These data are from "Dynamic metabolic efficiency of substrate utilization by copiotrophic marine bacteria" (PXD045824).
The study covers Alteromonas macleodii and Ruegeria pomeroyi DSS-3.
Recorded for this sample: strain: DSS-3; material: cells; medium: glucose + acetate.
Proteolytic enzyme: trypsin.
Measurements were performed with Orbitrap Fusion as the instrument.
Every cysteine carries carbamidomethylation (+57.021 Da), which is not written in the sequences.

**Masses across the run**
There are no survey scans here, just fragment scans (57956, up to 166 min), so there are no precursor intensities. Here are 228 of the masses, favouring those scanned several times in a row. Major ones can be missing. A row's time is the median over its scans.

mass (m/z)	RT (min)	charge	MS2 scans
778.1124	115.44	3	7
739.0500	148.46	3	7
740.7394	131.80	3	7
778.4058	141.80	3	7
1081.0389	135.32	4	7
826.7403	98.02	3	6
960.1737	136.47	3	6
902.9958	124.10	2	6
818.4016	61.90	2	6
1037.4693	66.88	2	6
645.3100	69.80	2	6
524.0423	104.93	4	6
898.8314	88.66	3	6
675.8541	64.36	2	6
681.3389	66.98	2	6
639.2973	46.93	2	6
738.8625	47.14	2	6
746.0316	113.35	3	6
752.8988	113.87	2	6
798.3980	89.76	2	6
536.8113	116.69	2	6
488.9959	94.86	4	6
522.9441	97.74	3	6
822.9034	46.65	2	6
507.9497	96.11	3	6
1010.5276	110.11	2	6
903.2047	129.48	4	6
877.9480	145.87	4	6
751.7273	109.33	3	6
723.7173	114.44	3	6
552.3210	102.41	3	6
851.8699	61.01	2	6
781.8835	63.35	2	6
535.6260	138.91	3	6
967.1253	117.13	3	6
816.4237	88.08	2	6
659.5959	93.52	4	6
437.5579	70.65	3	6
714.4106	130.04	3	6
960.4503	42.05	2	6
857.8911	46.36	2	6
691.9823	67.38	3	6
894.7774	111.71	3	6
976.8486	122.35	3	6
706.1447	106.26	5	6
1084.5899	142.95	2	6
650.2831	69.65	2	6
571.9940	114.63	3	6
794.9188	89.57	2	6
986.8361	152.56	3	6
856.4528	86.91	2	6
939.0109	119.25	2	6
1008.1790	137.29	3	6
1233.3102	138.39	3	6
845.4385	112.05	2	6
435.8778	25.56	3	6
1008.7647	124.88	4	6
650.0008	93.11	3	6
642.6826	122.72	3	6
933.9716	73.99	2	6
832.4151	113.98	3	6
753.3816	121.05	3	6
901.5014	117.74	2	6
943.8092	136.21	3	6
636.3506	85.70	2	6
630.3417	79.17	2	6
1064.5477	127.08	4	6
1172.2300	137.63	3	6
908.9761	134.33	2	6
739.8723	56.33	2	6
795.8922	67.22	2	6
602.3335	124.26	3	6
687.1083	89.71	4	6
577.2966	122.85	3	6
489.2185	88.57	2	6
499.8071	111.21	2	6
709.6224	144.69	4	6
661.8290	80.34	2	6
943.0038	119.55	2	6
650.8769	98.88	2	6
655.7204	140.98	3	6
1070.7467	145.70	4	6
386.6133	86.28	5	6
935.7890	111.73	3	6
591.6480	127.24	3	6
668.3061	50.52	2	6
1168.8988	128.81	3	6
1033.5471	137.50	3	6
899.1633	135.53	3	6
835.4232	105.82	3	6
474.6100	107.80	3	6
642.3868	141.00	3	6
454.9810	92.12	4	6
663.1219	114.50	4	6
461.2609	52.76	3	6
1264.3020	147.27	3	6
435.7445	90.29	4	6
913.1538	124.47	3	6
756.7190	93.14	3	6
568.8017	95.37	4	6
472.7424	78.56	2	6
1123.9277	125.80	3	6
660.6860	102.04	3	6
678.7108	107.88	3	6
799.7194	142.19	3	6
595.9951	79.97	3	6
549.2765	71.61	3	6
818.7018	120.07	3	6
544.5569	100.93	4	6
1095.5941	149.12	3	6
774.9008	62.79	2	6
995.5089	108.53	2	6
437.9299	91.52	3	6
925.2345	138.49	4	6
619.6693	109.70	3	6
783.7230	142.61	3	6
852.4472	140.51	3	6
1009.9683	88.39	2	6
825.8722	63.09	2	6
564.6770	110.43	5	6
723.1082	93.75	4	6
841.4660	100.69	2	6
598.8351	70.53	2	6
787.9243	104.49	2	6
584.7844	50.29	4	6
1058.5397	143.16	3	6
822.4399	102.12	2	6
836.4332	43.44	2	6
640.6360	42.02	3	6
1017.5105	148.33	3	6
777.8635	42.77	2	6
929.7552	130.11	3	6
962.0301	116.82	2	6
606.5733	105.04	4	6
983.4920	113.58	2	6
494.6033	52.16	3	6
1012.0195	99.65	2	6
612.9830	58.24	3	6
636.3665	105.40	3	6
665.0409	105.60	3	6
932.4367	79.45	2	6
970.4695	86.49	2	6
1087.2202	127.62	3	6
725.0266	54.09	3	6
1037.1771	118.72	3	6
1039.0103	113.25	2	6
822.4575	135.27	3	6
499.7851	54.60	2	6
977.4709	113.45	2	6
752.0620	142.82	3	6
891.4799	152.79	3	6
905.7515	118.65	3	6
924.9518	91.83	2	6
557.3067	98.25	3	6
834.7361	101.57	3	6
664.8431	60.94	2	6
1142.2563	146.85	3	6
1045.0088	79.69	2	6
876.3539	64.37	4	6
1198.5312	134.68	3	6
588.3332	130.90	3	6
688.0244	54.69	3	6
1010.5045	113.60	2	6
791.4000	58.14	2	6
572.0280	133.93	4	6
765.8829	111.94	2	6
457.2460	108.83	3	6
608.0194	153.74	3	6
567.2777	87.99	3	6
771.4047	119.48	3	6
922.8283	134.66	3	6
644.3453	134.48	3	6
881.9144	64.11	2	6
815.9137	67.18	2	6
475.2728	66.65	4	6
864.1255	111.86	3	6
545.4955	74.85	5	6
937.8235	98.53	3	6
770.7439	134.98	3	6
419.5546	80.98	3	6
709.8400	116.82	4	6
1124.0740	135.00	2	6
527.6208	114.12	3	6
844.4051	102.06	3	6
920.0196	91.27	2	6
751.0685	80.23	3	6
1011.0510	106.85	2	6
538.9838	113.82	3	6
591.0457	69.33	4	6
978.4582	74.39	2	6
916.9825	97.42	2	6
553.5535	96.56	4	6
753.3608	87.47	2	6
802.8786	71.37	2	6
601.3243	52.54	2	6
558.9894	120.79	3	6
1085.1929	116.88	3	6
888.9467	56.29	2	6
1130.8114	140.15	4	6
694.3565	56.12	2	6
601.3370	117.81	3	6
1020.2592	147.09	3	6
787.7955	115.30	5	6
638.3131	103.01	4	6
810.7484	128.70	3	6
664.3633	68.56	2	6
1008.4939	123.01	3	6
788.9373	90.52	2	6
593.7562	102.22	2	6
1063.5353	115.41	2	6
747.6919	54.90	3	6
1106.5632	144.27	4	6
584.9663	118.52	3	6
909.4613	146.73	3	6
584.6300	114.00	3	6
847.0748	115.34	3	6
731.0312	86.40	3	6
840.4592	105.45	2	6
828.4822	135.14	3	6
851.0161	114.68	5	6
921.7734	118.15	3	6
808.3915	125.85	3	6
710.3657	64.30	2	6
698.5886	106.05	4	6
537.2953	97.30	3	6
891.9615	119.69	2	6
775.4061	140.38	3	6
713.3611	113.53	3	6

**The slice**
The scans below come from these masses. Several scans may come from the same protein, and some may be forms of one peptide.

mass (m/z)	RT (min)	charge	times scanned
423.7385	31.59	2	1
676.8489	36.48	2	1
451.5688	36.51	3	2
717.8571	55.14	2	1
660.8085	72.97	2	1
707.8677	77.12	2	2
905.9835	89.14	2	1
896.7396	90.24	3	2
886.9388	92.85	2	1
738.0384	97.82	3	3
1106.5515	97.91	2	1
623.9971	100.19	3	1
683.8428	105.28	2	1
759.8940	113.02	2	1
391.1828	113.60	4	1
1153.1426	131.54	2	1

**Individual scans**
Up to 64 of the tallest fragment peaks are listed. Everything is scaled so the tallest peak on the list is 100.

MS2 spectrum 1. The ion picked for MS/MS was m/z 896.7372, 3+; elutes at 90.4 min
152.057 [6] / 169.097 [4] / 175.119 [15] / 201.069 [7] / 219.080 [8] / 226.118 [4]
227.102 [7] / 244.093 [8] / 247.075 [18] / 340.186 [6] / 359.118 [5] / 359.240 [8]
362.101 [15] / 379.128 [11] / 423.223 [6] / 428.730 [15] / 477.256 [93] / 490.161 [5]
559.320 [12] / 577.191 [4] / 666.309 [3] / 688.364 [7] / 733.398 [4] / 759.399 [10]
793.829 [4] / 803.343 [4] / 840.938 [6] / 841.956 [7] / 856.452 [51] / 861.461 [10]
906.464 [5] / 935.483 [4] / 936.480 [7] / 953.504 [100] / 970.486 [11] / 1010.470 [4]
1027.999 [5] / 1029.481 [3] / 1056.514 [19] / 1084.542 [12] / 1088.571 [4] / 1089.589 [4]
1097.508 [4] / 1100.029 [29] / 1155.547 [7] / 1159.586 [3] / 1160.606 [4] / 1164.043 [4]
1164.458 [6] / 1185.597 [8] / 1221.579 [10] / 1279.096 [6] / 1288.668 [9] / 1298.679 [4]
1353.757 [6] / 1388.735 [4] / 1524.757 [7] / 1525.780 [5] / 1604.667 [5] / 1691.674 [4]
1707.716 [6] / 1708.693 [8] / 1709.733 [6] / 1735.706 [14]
Putative peptide: MDDQSGDQMRPELTMPPAEAEALR 99%
Protein: Class I SAM-dependent methyltransferase (SPO2022, Q5LRV1)
Assignments: 953.504 = y_9; 477.256 = y_9++; 856.452 = y_8; 1100.029 = y_20++; 1056.514 = y_19++; 247.075 = b_2; 362.101 = b_3; 175.119 = y_1; 428.730 = y_8++; 1735.706 = b_15; 1084.542 = y_10; 559.320 = y_5; 970.486 = y_17++; 759.399 = y_7; 1221.579 = y_22++; 219.080 = a_2; 244.093 = DQ internal; 1185.597 = y_11; 359.240 = y_3; 688.364 = y_6; 1524.757 = y_14; 936.480 = y_9-NH3; 227.102 = PE internal; 1155.547 = y_21-NH3++; 1279.096 = y_23++; 840.938 = y_15++; 1707.716 = a_15; 340.186 = PEL internal; 1027.999 = y_18++; 906.464 = y_16++; 359.118 = DDQ internal; 1604.667 = b_14; 490.161 = b_4; 577.191 = b_5; 1298.679 = y_12; 169.097 = PA internal; 793.829 = b_14-H2O++; 935.483 = y_9-H2O

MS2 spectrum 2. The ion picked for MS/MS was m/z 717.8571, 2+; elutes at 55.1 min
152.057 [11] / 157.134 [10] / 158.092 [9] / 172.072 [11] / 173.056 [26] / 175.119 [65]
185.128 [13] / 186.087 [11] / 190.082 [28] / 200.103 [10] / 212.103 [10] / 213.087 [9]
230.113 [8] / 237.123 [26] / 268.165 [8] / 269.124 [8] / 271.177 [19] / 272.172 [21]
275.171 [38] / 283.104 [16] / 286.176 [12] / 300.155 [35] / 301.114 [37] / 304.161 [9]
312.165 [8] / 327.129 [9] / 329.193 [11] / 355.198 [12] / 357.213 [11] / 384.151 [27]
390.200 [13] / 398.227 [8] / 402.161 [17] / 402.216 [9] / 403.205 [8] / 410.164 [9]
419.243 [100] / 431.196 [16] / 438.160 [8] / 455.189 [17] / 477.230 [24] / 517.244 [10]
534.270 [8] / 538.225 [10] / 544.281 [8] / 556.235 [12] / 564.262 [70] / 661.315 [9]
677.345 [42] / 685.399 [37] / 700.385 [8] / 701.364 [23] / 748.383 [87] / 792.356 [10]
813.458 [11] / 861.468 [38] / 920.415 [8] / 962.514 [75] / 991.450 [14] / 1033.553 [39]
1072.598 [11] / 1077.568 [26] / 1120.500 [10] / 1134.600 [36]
Putative peptide: DGQTATIAISSDGAK 99%
Protein: Efflux transporter, RND family, MFP subunit (SPO2331, Q5LR01)
Assignments: 748.383 = y_8; 962.514 = y_10; 564.262 = y_6; 677.345 = y_7; 1033.553 = y_11; 275.171 = y_3; 861.468 = y_9; 301.114 = b_3; 1134.600 = y_12; 384.151 = b_4-H2O; 173.056 = b_2; 477.230 = y_5; 455.189 = b_5-H2O; 402.161 = b_4; 283.104 = b_3-H2O; 390.200 = y_4; 556.235 = b_6-H2O; 286.176 = ATI internal; 357.213 = ATIA internal; 186.087 = GQ internal; 212.103 = QT-H2O internal; 158.092 = GQ-CO internal; 230.113 = QT internal; 268.165 = ATI-H2O internal
Probable second peptide in the scan: LAQEAQMEVEER, charge 2, m/z 716.84; its peaks: 175.119 = y_1; 185.128 = b_2; 304.161 = y_2; 661.315 = y_5; 792.356 = y_6; 920.415 = y_7; 991.450 = y_8; 1120.500 = y_9

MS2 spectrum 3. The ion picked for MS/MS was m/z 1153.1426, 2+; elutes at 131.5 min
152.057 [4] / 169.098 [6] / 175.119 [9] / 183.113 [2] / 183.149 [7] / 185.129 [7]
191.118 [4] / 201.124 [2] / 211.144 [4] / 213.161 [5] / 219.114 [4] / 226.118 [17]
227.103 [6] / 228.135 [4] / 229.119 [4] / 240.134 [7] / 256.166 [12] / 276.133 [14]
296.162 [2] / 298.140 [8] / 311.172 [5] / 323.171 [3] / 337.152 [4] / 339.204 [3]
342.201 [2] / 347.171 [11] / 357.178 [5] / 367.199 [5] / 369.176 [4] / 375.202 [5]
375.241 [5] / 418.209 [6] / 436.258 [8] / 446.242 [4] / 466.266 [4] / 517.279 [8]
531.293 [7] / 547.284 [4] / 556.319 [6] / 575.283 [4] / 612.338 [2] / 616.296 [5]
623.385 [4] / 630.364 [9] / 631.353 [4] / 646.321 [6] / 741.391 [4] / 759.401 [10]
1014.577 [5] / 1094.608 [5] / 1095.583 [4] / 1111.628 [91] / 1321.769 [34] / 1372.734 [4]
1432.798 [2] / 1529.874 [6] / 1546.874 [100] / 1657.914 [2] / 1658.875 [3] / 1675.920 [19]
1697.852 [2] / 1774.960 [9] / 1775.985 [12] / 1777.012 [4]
Putative peptide: LAAFQVEPQPIPPGSLMQLIR 90%
Protein: Class I SAM-dependent methyltransferase (SPO2022, Q5LRV1)
Assignments: 1546.874 = y_14; 1111.628 = y_10; 1321.769 = y_12; 1675.920 = y_15; 226.118 = PQ internal; 276.133 = FQ internal; 256.166 = b_3; 347.171 = AFQ internal; 759.401 = b_7; 175.119 = y_1; 630.364 = b_6; 436.258 = PQPI internal; 185.129 = b_2; 531.293 = b_5; 183.149 = PI-CO internal; 556.319 = y_10++; 227.103 = EP internal; 418.209 = AAFQ internal; 1094.608 = y_10-NH3; 375.202 = FQV internal; 1014.577 = y_9; 357.178 = QVE internal; 228.135 = QV internal; 211.144 = PI internal; 741.391 = b_7-H2O; 229.119 = VE internal; 446.242 = AFQV internal; 219.114 = AF internal; 191.118 = AF-CO internal; 339.204 = QPI internal; 323.171 = PQP internal; 1657.914 = y_15-H2O; 201.124 = SL internal; 1432.798 = y_13-NH3; 183.113 = SL-H2O internal

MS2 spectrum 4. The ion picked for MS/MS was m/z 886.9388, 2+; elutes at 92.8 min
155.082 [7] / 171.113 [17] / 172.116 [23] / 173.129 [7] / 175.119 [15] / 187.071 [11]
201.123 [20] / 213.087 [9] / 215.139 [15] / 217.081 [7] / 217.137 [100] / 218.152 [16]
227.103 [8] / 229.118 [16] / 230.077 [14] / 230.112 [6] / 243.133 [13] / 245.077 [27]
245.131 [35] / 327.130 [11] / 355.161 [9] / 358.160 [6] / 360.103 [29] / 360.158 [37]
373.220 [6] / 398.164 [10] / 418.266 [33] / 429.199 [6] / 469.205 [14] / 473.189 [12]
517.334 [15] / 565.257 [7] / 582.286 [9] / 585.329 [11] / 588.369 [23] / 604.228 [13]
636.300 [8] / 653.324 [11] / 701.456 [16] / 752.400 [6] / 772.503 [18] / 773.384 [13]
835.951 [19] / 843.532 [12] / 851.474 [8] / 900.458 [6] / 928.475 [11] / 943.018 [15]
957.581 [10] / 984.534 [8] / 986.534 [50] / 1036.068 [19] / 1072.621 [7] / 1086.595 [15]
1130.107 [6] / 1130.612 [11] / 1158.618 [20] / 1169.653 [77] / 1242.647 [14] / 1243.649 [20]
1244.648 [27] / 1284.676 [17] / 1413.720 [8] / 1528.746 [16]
Putative peptide: MLDEDPDNAALAVSLAK 99%
Protein: Acyl-CoA dehydrogenase, putative (SPO1967, Q5LS03)
Assignments: 217.137 = a_2; 1169.653 = y_12; 360.158 = b_3; 245.131 = b_2; 418.266 = y_4; 360.103 = DED internal; 245.077 = DE internal; 588.369 = y_6; 201.123 = y_2-NH3; 1284.676 = y_13; 171.113 = AV internal; 701.456 = y_7; 218.152 = y_2; 229.118 = LD internal; 1528.746 = y_15; 517.334 = y_5; 230.077 = DN internal; 469.205 = PDNAA internal; 604.228 = b_5; 843.532 = y_9; 473.189 = LDED internal; 585.329 = y_12++; 327.130 = PDN internal; 957.581 = y_10; 398.164 = PDNA internal; 582.286 = PDNAAL internal; 213.087 = DP internal; 1413.720 = y_14; 217.081 = DE-CO internal; 358.160 = LDE internal

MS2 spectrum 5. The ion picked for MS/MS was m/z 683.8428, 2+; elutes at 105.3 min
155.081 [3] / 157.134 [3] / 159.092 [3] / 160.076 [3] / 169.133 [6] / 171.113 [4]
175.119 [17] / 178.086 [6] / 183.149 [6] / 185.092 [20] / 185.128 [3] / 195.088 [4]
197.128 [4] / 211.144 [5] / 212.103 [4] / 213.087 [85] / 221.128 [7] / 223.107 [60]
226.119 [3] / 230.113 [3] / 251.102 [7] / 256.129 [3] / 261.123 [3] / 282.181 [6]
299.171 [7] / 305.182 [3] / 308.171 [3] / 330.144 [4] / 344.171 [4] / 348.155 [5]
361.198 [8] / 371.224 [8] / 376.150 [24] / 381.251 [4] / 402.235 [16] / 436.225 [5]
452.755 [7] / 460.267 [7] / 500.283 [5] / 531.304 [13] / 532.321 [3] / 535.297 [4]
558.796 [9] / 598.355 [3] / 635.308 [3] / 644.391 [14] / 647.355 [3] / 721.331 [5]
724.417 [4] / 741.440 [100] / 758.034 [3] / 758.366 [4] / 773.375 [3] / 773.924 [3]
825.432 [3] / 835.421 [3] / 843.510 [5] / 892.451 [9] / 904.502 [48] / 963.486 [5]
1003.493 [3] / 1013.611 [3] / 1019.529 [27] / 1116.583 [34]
Putative peptide: SYPDYPLAVWR 99%
Protein: Class I SAM-dependent methyltransferase (SPO2022, Q5LRV1)
Assignments: 741.440 = y_6; 213.087 = PD internal; 223.107 = a_2; 904.502 = y_7; 1116.583 = y_9; 1019.529 = y_8; 376.150 = YPD internal; 185.092 = PD-CO internal; 175.119 = y_1; 644.391 = y_5; 531.304 = y_4; 558.796 = y_9++; 371.224 = y_6++; 361.198 = y_2; 460.267 = y_3; 251.102 = b_2; 452.755 = y_7++; 282.181 = PLA internal; 183.149 = PL-CO internal; 211.144 = PL internal; 348.155 = b_3; 171.113 = AV internal; 344.171 = y_2-NH3; 724.417 = y_6-NH3; 330.144 = b_3-H2O; 381.251 = PLAV internal; 185.128 = LA internal; 159.092 = immonium W; 261.123 = YP internal; 157.134 = LA-CO internal
Probable second peptide in the scan: HGIQVLSPQVGDRFDPQMHEAMFEAPVPGTK, charge 5, m/z 684.54; its peaks: 195.088 = b_2; 305.182 = y_3; 308.171 = b_3; 402.235 = y_4; 535.297 = b_5; 598.355 = y_6

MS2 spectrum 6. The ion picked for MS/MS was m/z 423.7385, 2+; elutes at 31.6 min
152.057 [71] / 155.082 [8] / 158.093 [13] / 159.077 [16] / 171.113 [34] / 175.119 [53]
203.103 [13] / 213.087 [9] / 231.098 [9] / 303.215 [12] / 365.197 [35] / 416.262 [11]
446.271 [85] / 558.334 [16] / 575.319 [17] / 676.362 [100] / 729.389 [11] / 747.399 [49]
Putative peptide: VATEATVR 99%
Protein: Efflux transporter, RND family, MFP subunit (SPO2331, Q5LR01)
Assignments: 676.362 = y_6; 446.271 = y_4; 175.119 = y_1; 747.399 = y_7; 365.197 = y_7-H2O++; 171.113 = b_2; 575.319 = y_5; 158.093 = y_1-NH3; 203.103 = TE-CO internal; 729.389 = y_7-H2O; 231.098 = TE internal; 213.087 = TE-H2O internal

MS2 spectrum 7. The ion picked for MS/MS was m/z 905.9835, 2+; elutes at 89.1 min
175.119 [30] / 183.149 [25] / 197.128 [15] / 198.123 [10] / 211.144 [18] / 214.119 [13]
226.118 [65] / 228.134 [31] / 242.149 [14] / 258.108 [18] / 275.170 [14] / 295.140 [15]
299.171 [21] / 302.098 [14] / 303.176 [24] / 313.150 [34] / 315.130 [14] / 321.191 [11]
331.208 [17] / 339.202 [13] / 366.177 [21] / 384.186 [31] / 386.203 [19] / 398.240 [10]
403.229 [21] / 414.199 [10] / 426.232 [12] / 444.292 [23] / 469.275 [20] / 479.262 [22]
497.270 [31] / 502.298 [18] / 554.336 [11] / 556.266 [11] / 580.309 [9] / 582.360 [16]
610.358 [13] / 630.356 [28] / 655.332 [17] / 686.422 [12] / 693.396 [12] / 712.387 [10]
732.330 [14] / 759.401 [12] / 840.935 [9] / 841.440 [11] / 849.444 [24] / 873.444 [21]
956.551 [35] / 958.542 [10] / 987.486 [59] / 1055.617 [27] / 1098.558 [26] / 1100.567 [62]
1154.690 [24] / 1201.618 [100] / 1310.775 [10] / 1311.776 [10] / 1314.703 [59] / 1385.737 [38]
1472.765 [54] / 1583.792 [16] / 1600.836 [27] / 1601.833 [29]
Putative peptide: LPQSALTLNNEGELGVR 99%
Protein: Efflux transporter, RND family, MFP subunit (SPO2331, Q5LR01)
Assignments: 1201.618 = y_11; 226.118 = PQ internal; 1100.567 = y_10; 987.486 = y_9; 1314.703 = y_12; 1472.765 = y_14; 1385.737 = y_13; 313.150 = PQS internal; 384.186 = PQSA internal; 228.134 = LN internal; 497.270 = b_5; 175.119 = y_1; 1601.833 = y_15 13C; 630.356 = y_6; 1600.836 = y_15; 183.149 = a_2; 849.444 = y_16++; 444.292 = y_4; 479.262 = b_5-H2O; 873.444 = y_8; 469.275 = a_5; 211.144 = b_2; 331.208 = y_3; 1583.792 = y_15-NH3; 582.360 = a_6; 295.140 = PQS-H2O internal; 610.358 = b_6; 339.202 = b_3; 693.396 = b_7-H2O; 426.232 = b_4; 759.401 = y_7; 841.440 = y_16-NH3++ 13C; 321.191 = b_3-H2O; 398.240 = a_4; 198.123 = PQ-CO internal; 840.935 = y_16-NH3++
Probable second peptide in the scan: AAVQEGVVVGGGVALVQAGK, charge 2, m/z 905.01; its peaks: 242.149 = b_3; 275.170 = y_3; 403.229 = y_4; 502.298 = y_5; 686.422 = y_7; 956.551 = y_11; 1055.617 = y_12; 1154.690 = y_13; 1310.775 = y_15

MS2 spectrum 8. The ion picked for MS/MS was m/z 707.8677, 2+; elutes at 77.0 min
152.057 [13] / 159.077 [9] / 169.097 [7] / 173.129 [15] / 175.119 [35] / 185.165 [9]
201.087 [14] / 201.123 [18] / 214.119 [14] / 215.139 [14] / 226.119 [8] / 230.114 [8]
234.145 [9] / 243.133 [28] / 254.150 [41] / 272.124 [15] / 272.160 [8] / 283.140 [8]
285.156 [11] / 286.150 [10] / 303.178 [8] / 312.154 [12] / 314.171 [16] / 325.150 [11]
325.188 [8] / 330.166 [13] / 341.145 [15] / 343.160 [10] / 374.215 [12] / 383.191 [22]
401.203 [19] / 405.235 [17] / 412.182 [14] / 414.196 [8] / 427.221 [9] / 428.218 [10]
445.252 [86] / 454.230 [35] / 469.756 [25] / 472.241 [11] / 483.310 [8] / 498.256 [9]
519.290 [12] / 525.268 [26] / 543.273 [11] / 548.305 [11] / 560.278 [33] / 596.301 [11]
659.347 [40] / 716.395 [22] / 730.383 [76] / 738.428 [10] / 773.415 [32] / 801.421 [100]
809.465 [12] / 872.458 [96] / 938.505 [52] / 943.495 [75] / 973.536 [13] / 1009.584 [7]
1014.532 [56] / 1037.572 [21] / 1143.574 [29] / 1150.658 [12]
Putative peptide: ASIEAAAAAVDAAQR 99%
Protein: Efflux transporter, RND family, MFP subunit (SPO2331, Q5LR01)
Assignments: 801.421 = y_8; 872.458 = y_9; 445.252 = y_4; 730.383 = y_7; 943.495 = y_10; 1014.532 = y_11; 254.150 = b_3-H2O; 659.347 = y_6; 175.119 = y_1; 454.230 = b_5-H2O; 560.278 = y_5; 1143.574 = y_12; 243.133 = IE internal; 525.268 = b_6-H2O; 383.191 = b_4-H2O; 401.203 = b_4; 201.123 = SI internal; 314.171 = IEA internal; 173.129 = SI-CO internal; 272.124 = EAA internal; 214.119 = AAA internal; 215.139 = IE-CO internal; 201.087 = EA internal; 330.166 = SIE internal; 374.215 = y_3; 312.154 = SIE-H2O internal; 472.241 = b_5; 596.301 = b_7-H2O; 285.156 = AAAA internal; 543.273 = b_6; 286.150 = y_2-NH3; 343.160 = EAAA internal; 159.077 = b_2; 303.178 = y_2; 272.160 = b_3

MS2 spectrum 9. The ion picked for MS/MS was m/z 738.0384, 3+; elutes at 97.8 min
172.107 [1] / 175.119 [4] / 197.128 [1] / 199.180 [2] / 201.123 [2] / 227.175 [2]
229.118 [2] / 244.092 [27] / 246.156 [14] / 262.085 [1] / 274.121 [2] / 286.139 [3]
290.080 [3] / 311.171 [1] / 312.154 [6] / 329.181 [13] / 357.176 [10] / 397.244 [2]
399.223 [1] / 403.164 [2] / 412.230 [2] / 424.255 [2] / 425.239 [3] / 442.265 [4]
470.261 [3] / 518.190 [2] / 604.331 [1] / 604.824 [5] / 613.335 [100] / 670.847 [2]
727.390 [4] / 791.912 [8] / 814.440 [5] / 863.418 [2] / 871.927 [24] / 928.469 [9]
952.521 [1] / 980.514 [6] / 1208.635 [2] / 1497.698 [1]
Putative peptide: AGDLLCELDPGTRPASLAEAR 99%
Protein: Efflux transporter, RND family, MFP subunit (SPO2331, Q5LR01)
Assignments: 613.335 = y_12++; 244.092 = b_3; 871.927 = y_16++; 246.156 = y_2; 329.181 = a_4; 357.176 = b_4; 928.469 = y_17++; 791.912 = y_15++; 814.440 = y_8; 604.824 = y_12-NH3++; 442.265 = a_5; 175.119 = y_1; 727.390 = y_14++; 286.139 = GDL internal; 470.261 = b_5; 290.080 = CE internal; 201.123 = SL internal; 670.847 = y_13++; 403.164 = LCE internal; 199.180 = LL-CO internal; 1208.635 = y_12-NH3; 518.190 = CELD internal; 412.230 = PGTR internal; 227.175 = LL internal; 863.418 = y_16-NH3++; 229.118 = DL internal; 274.121 = LC internal; 604.331 = y_12-H2O++; 399.223 = GDLL internal; 262.085 = CE-CO internal

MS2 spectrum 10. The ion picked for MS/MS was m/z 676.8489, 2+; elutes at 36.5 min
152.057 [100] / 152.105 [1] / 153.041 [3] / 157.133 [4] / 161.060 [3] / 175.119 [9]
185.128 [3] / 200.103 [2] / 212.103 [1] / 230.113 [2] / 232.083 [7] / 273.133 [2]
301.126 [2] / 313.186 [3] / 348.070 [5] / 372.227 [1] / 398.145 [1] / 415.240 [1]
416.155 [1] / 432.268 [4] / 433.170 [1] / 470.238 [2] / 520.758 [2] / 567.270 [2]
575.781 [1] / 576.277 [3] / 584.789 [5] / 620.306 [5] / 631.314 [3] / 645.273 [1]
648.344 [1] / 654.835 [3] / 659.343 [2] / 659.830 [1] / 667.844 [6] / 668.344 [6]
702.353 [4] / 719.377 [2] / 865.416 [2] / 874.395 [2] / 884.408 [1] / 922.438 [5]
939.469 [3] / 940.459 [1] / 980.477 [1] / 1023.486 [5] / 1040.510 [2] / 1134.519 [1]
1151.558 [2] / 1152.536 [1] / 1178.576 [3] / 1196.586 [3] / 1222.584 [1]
Putative peptide: LAQTGYASETRR 99%
Protein: Efflux transporter, RND family, MFP subunit (SPO2331, Q5LR01)
Assignments: 175.119 = y_1; 668.344 = p-H2O++ 13C; 667.844 = p-H2O++; 620.306 = y_11++; 1023.486 = y_9-NH3; 922.438 = y_8-NH3; 584.789 = y_10++; 702.353 = y_6-NH3; 157.133 = a_2; 432.268 = y_3; 185.128 = b_2; 576.277 = y_10-NH3++; 631.314 = y_5-NH3; 313.186 = b_3; 939.469 = y_8; 1178.576 = b_11; 1040.510 = y_9; 865.416 = y_7-NH3; 520.758 = y_9++; 719.377 = y_6; 470.238 = y_8++; 648.344 = y_5; 1222.584 = y_11-NH3; 575.781 = y_10-H2O++; 415.240 = y_3-NH3

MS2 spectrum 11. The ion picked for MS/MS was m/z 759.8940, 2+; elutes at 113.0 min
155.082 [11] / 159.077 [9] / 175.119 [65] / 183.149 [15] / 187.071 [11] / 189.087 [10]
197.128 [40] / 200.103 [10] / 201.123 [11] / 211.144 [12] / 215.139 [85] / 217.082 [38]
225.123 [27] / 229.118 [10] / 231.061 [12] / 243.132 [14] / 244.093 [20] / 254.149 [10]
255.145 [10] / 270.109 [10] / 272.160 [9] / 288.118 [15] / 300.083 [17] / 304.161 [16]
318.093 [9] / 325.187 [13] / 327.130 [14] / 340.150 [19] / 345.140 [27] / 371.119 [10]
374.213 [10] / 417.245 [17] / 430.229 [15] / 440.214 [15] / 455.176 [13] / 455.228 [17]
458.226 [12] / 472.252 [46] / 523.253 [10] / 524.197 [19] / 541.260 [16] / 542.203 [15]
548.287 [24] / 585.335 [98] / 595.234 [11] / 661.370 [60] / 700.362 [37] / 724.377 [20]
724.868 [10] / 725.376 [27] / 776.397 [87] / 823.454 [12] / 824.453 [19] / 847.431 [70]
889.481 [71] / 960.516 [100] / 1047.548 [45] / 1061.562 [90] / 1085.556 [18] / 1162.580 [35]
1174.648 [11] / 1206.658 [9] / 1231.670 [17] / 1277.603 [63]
Putative peptide: TDAGLTLFDLPAER 99%
Protein: Acyl-CoA dehydrogenase, putative (SPO1967, Q5LS03)
Assignments: 960.516 = y_8; 585.335 = y_5; 1061.562 = y_9; 215.139 = LT internal; 847.431 = y_7; 175.119 = y_1; 472.252 = y_4; 197.128 = LT-H2O internal; 217.082 = b_2; 700.362 = y_6; 345.140 = b_4; 244.093 = DAG internal; 1231.670 = y_11; 455.228 = y_4-NH3; 541.260 = b_6-H2O; 304.161 = y_2; 440.214 = b_5-H2O; 430.229 = a_5; 183.149 = LP-CO internal; 288.118 = b_3; 327.130 = b_4-H2O; 211.144 = LP internal; 458.226 = b_5; 201.123 = DL-CO internal; 187.071 = DA internal; 1174.648 = y_10; 254.149 = GLT-H2O internal; 270.109 = b_3-H2O; 229.118 = DL internal; 189.087 = a_2; 159.077 = DA-CO internal; 272.160 = GLT internal
Probable second peptide in the scan: ELDDSAIDLMLER, charge 2, m/z 760.37; its peaks: 243.132 = b_2; 417.245 = y_3; 548.287 = y_4; 661.370 = y_5; 776.397 = y_6; 889.481 = y_7; 1047.548 = y_9; 1162.580 = y_10; 1277.603 = y_11

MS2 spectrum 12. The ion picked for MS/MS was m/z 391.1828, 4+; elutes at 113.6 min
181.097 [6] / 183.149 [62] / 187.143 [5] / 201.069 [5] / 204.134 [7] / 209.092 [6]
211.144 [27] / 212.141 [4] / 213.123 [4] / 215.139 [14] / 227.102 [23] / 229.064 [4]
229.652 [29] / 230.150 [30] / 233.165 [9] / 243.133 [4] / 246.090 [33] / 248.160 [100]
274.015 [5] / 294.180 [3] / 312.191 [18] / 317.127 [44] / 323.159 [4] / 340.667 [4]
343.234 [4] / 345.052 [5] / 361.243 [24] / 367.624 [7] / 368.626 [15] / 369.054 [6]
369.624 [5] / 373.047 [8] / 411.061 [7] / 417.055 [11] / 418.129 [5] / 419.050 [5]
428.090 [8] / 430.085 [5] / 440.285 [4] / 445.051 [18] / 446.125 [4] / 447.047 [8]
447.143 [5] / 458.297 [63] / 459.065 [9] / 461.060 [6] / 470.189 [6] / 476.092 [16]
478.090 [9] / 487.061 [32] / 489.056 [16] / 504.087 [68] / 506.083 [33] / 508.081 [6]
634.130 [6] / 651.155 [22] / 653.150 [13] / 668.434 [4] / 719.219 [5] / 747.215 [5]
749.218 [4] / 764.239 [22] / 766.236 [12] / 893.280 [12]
Putative peptide: unidentified

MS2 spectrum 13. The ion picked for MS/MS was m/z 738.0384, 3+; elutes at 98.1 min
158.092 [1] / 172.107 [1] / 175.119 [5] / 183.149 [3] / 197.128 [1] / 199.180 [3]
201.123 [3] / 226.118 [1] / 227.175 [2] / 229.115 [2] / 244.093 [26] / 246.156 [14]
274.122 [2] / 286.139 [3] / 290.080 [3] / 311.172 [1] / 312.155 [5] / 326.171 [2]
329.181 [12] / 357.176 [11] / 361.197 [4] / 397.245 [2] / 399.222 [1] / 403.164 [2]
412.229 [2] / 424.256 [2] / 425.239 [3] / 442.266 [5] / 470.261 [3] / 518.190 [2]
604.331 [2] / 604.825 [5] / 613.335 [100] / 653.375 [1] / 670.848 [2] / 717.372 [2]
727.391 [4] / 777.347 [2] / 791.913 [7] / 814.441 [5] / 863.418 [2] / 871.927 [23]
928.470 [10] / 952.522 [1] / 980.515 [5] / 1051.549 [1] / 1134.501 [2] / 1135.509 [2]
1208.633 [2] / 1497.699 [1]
The same precursor as scan 9 and at about the same time. The peaks in common include scan 9's y_2, y_8, y_12++, y_13++, y_14++, y_15++, y_16++ and y_17++.
Putative peptide: AGDLLCELDPGTRPASLAEAR 99%
Protein: Efflux transporter, RND family, MFP subunit (SPO2331, Q5LR01)
Assignments: 613.335 = y_12++; 244.093 = b_3; 871.927 = y_16++; 246.156 = y_2; 329.181 = a_4; 357.176 = b_4; 928.470 = y_17++; 791.913 = y_15++; 175.119 = y_1; 604.825 = y_12-NH3++; 442.266 = a_5; 814.441 = y_8; 727.391 = y_14++; 290.080 = CE internal; 286.139 = GDL internal; 470.261 = b_5; 201.123 = SL internal; 199.180 = LL-CO internal; 403.164 = LCE internal; 670.848 = y_13++; 1208.633 = y_12-NH3; 518.190 = CELD internal; 227.175 = LL internal; 412.229 = PGTR internal; 604.331 = y_12-H2O++; 863.418 = y_16-NH3++; 274.122 = LC internal; 326.171 = LDP internal; 158.092 = y_1-NH3; 399.222 = GDLL internal

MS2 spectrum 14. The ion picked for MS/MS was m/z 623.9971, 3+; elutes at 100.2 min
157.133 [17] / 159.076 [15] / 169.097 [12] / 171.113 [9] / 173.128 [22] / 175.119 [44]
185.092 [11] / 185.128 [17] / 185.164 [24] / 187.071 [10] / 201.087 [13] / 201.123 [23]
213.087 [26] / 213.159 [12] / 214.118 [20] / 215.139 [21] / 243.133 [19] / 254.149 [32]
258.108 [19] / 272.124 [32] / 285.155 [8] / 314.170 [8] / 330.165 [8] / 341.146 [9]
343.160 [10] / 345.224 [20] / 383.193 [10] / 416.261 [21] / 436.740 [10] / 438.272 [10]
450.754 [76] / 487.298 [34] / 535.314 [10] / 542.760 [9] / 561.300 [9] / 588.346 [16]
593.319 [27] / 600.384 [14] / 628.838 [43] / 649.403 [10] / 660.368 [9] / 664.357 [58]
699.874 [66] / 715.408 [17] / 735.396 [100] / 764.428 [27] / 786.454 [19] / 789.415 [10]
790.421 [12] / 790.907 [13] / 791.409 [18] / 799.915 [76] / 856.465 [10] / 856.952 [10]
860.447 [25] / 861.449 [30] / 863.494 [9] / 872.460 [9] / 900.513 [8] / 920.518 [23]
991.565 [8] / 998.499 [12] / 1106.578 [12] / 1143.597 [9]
Putative peptide: ASIEAAAAAVDAAQREIGR 99%
Protein: Efflux transporter, RND family, MFP subunit (SPO2331, Q5LR01)
Assignments: 735.396 = y_15++; 450.754 = y_8++; 799.915 = y_16++; 699.874 = y_14++; 664.357 = y_13++; 175.119 = y_1; 628.838 = y_12++; 272.124 = EAA internal; 254.149 = b_3-H2O; 593.319 = y_11++; 201.123 = SI internal; 173.128 = SI-CO internal; 215.139 = IE-CO internal; 214.118 = AAA internal; 345.224 = y_3; 243.133 = IE internal; 258.108 = DAA internal; 791.409 = y_16-NH3++; 159.076 = b_2; 790.907 = y_16-H2O++; 201.087 = EA internal; 998.499 = y_9-NH3; 343.160 = EAAA internal; 383.193 = b_4-H2O; 187.071 = DA internal; 856.465 = y_17++; 171.113 = AV internal; 330.165 = SIE internal; 314.170 = IEA internal; 285.155 = AAAA internal
Probable second peptide in the scan: IAPDLSKDEIADIAAVAR, charge 3, m/z 623.34; its peaks: 185.128 = b_2; 416.261 = y_4; 487.298 = y_5; 600.384 = y_6; 715.408 = y_7; 1143.597 = y_11

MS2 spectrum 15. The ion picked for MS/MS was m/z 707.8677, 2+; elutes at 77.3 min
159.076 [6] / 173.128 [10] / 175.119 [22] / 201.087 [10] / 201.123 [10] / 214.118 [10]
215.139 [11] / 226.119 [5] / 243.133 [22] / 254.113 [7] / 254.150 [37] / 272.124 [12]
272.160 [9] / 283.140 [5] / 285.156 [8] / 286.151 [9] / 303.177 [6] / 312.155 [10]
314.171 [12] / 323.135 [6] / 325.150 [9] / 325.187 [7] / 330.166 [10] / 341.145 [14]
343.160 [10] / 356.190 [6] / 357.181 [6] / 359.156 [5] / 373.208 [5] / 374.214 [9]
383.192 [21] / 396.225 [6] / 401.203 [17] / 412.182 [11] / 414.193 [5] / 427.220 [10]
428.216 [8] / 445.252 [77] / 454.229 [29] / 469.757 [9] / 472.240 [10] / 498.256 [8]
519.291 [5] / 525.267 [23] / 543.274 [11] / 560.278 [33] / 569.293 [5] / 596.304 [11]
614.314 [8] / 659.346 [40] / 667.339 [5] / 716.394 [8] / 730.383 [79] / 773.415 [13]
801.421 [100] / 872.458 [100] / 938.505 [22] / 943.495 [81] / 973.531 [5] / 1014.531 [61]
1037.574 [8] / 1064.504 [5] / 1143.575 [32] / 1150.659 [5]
Same precursor as scan 8 and at about the same time. Recurring here: scan 8's y_5, y_6, y_7, y_8, y_9, y_10, y_11 and y_12.
Putative peptide: ASIEAAAAAVDAAQR 99%
Protein: Efflux transporter, RND family, MFP subunit (SPO2331, Q5LR01)
Assignments: 801.421 = y_8; 872.458 = y_9; 943.495 = y_10; 730.383 = y_7; 445.252 = y_4; 1014.531 = y_11; 659.346 = y_6; 254.150 = b_3-H2O; 560.278 = y_5; 1143.575 = y_12; 454.229 = b_5-H2O; 525.267 = b_6-H2O; 175.119 = y_1; 243.133 = IE internal; 383.192 = b_4-H2O; 401.203 = b_4; 314.171 = IEA internal; 272.124 = EAA internal; 596.304 = b_7-H2O; 215.139 = IE-CO internal; 543.274 = b_6; 173.128 = SI-CO internal; 201.123 = SI internal; 201.087 = EA internal; 343.160 = EAAA internal; 214.118 = AAA internal; 472.240 = b_5; 330.166 = SIE internal; 312.155 = SIE-H2O internal; 272.160 = b_3; 374.214 = y_3; 286.151 = y_2-NH3; 285.156 = AAAA internal; 428.216 = y_9-NH3++; 614.314 = b_7; 254.113 = EAA-H2O internal; 303.177 = y_2; 159.076 = b_2; 357.181 = y_7-NH3++; 373.208 = a_4; 667.339 = b_8-H2O

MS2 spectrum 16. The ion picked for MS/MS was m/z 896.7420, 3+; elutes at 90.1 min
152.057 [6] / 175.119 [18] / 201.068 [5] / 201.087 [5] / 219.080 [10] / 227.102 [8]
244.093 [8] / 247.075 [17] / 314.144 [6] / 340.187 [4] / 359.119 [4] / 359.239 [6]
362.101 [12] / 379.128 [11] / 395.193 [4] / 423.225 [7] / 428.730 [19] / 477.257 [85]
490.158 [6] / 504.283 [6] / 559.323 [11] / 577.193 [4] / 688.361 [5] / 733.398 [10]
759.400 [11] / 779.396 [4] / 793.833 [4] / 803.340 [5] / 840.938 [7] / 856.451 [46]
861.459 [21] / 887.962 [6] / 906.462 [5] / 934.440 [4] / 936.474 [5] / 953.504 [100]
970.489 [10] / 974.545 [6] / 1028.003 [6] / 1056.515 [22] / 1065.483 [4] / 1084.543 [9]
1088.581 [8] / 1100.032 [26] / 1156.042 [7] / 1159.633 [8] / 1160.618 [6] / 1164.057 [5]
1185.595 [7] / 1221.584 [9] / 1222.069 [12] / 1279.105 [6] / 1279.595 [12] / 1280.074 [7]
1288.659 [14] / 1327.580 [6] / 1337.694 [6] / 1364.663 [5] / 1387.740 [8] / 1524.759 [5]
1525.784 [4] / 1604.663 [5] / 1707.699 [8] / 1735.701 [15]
Same precursor as scan 1 and at about the same time. The peaks in common include that scan's y_14, y_15++, y_16++, y_17++, y_18++, y_19++, y_20++ and y_22++.
Putative peptide: MDDQSGDQMRPELTMPPAEAEALR 99%
Protein: Class I SAM-dependent methyltransferase (SPO2022, Q5LRV1)
Assignments: 953.504 = y_9; 477.257 = y_9++; 856.451 = y_8; 1100.032 = y_20++; 1056.515 = y_19++; 428.730 = y_8++; 175.119 = y_1; 247.075 = b_2; 1735.701 = b_15; 362.101 = b_3; 759.400 = y_7; 559.323 = y_5; 219.080 = a_2; 970.489 = y_17++; 1084.543 = y_10; 1221.584 = y_22++; 244.093 = DQ internal; 227.102 = PE internal; 840.938 = y_15++; 1185.595 = y_11; 359.239 = y_3; 1028.003 = y_18++; 490.158 = b_4; 936.474 = y_9-NH3; 1524.759 = y_14; 906.462 = y_16++; 688.361 = y_6; 1164.057 = y_21++; 201.087 = AE internal; 1604.663 = b_14; 793.833 = b_14-H2O++; 359.119 = DDQ internal; 340.187 = PEL internal; 577.193 = b_5; 395.193 = PPAE internal

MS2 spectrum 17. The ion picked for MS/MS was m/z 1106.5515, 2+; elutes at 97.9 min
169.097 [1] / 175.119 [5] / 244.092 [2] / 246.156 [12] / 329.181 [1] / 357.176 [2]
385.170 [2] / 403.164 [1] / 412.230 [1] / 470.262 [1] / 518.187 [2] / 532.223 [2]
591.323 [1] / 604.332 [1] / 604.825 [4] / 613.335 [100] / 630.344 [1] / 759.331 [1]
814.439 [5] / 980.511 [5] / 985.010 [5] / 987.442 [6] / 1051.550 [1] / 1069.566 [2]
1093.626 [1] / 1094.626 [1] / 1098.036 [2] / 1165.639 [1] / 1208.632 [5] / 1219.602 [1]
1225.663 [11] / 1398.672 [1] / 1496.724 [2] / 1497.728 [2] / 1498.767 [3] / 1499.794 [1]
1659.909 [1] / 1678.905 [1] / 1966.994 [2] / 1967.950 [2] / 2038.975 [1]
The same neutral mass as scan 9, at another charge and at about the same time. The peaks in common include scan 9's b_3, b_4, b_5, y_1, y_2, y_8 and y_12++.
Putative peptide: AGDLLCELDPGTRPASLAEAR 90%
Protein: Efflux transporter, RND family, MFP subunit (SPO2331, Q5LR01)
Assignments: 613.335 = y_12++; 246.156 = y_2; 1225.663 = y_12; 987.442 = b_9; 1208.632 = y_12-NH3; 985.010 = y_18++; 175.119 = y_1; 814.439 = y_8; 604.825 = y_12-NH3++; 244.092 = b_3; 1098.036 = p-NH3++; 357.176 = b_4; 518.187 = CELD internal; 329.181 = a_4; 412.230 = PGTR internal; 604.332 = y_12-H2O++; 1398.672 = b_13; 169.097 = PA internal; 470.262 = b_5; 759.331 = b_7; 403.164 = LCE internal

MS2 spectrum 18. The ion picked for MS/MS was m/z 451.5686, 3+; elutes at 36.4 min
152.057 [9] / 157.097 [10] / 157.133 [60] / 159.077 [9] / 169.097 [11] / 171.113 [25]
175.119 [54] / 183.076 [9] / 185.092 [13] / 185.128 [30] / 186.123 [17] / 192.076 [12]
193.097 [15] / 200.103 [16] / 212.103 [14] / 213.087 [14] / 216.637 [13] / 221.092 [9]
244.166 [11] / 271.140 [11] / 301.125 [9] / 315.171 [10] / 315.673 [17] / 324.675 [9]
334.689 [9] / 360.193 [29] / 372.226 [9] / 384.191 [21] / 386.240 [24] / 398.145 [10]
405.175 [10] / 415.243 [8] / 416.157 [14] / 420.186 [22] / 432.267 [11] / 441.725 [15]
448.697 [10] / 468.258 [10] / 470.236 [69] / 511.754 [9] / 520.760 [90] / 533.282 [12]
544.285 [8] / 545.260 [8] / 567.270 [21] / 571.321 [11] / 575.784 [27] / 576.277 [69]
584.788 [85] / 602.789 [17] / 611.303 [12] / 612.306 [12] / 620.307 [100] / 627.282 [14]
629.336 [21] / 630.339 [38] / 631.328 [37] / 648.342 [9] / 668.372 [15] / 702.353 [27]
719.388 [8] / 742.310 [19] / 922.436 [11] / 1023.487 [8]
Same neutral mass as scan 10, at another charge and at about the same time. The peaks in common include scan 10's b_2, y_1, y_3, y_5, y_8++, y_9++, y_10++ and y_11++.
Putative peptide: LAQTGYASETRR 99%
Protein: Efflux transporter, RND family, MFP subunit (SPO2331, Q5LR01)
Assignments: 620.307 = y_11++; 520.760 = y_9++; 584.788 = y_10++; 470.236 = y_8++; 576.277 = y_10-NH3++; 157.133 = a_2; 175.119 = y_1; 185.128 = b_2; 360.193 = y_6++; 575.784 = y_10-H2O++; 702.353 = y_6-NH3; 315.673 = y_5-H2O++; 200.103 = AQ internal; 193.097 = GY-CO internal; 441.725 = y_7++; 216.637 = y_3++; 611.303 = y_11-H2O++; 432.267 = y_3; 922.436 = y_8-NH3; 324.675 = y_5++; 159.077 = TG internal; 648.342 = y_5; 221.092 = GY internal; 511.754 = y_9-H2O++; 1023.487 = y_9-NH3; 415.243 = y_3-NH3; 544.285 = y_4-NH3

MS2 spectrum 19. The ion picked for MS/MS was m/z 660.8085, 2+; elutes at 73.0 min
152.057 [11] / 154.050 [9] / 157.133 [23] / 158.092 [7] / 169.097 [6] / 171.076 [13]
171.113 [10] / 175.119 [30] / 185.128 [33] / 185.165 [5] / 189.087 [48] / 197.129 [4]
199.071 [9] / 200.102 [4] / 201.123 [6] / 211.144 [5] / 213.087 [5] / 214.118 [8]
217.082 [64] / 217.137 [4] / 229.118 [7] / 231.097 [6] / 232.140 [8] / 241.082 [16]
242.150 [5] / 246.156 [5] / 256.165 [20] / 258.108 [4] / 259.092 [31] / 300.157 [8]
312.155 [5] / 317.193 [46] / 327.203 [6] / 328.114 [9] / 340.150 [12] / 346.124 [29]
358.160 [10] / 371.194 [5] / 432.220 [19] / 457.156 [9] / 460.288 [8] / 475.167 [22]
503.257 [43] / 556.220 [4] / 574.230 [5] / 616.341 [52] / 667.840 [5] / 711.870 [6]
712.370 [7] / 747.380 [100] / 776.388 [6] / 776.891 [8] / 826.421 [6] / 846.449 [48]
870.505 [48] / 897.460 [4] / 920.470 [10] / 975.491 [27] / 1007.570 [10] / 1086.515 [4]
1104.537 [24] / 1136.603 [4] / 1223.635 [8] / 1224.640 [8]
Putative peptide: SEEEVMLADAAR 99%
Protein: Acyl-CoA dehydrogenase, putative (SPO1967, Q5LS03)
Assignments: 747.380 = y_7; 217.082 = b_2; 616.341 = y_6; 189.087 = a_2; 846.449 = y_8; 317.193 = y_3; 503.257 = y_5; 259.092 = EE internal; 175.119 = y_1; 346.124 = b_3; 975.491 = y_9; 1104.537 = y_10; 475.167 = b_4; 432.220 = y_4; 241.082 = EE-H2O internal; 340.150 = EEV-H2O internal; 358.160 = EEV internal; 199.071 = b_2-H2O; 328.114 = b_3-H2O; 457.156 = b_4-H2O; 300.157 = y_6-NH3++; 229.118 = EV internal; 158.092 = y_1-NH3; 201.123 = EV-CO internal; 231.097 = EE-CO internal; 246.156 = y_2; 371.194 = LADA internal; 574.230 = b_5; 258.108 = ADA internal; 1086.515 = y_10-H2O; 556.220 = b_5-H2O
Probable second peptide in the scan: LAAAVEAQSEHPIAEAITR, charge 3, m/z 659.68; its peaks: 185.128 = b_2; 256.165 = b_3; 327.203 = b_4; 460.288 = y_4; 870.505 = y_8; 1136.603 = y_10; 1223.635 = y_11

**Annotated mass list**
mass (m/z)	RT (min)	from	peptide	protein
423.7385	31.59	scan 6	VATEATVR	Efflux transporter, RND family, MFP subunit (Q5LR01)
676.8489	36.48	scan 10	LAQTGYASETRR	Efflux transporter, RND family, MFP subunit (Q5LR01)
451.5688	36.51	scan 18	LAQTGYASETRR	Efflux transporter, RND family, MFP subunit (Q5LR01)
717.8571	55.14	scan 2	DGQTATIAISSDGAK	Efflux transporter, RND family, MFP subunit (Q5LR01)
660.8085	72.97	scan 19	SEEEVMLADAAR	Acyl-CoA dehydrogenase, putative (Q5LS03)
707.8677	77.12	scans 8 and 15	ASIEAAAAAVDAAQR	Efflux transporter, RND family, MFP subunit (Q5LR01)
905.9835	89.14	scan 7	LPQSALTLNNEGELGVR	Efflux transporter, RND family, MFP subunit (Q5LR01)
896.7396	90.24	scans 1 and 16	MDDQSGDQMRPELTMPPAEAEALR	Class I SAM-dependent methyltransferase (Q5LRV1)
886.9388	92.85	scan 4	MLDEDPDNAALAVSLAK	Acyl-CoA dehydrogenase, putative (Q5LS03)
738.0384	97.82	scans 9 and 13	AGDLLCELDPGTRPASLAEAR	Efflux transporter, RND family, MFP subunit (Q5LR01)
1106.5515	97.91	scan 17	AGDLLCELDPGTRPASLAEAR	Efflux transporter, RND family, MFP subunit (Q5LR01)
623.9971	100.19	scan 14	ASIEAAAAAVDAAQREIGR	Efflux transporter, RND family, MFP subunit (Q5LR01)
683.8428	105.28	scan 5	SYPDYPLAVWR	Class I SAM-dependent methyltransferase (Q5LRV1)
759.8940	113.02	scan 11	TDAGLTLFDLPAER	Acyl-CoA dehydrogenase, putative (Q5LS03)
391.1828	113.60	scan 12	unknown	-
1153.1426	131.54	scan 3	LAAFQVEPQPIPPGSLMQLIR	Class I SAM-dependent methyltransferase (Q5LRV1)

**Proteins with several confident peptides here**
- Scans 1, 3, 5 and 16: 3 peptides of Class I SAM-dependent methyltransferase (SPO2022, Q5LRV1). These scans cover residues 1-24, 105-115 and 176-196 of its 201 residues.
- Scans 2, 6, 7, 8, 9, 10, 13, 14, 15, 17 and 18: 7 peptides of Efflux transporter, RND family, MFP subunit (SPO2331, Q5LR01). These scans cover residues 131-151, 188-207, 225-243, 343-357 and 361-377 of its 434 residues.
- Scans 4, 11 and 19: 3 peptides of Acyl-CoA dehydrogenase, putative (SPO1967, Q5LS03). These scans cover residues 7-18, 171-184 and 296-312 of its 371 residues.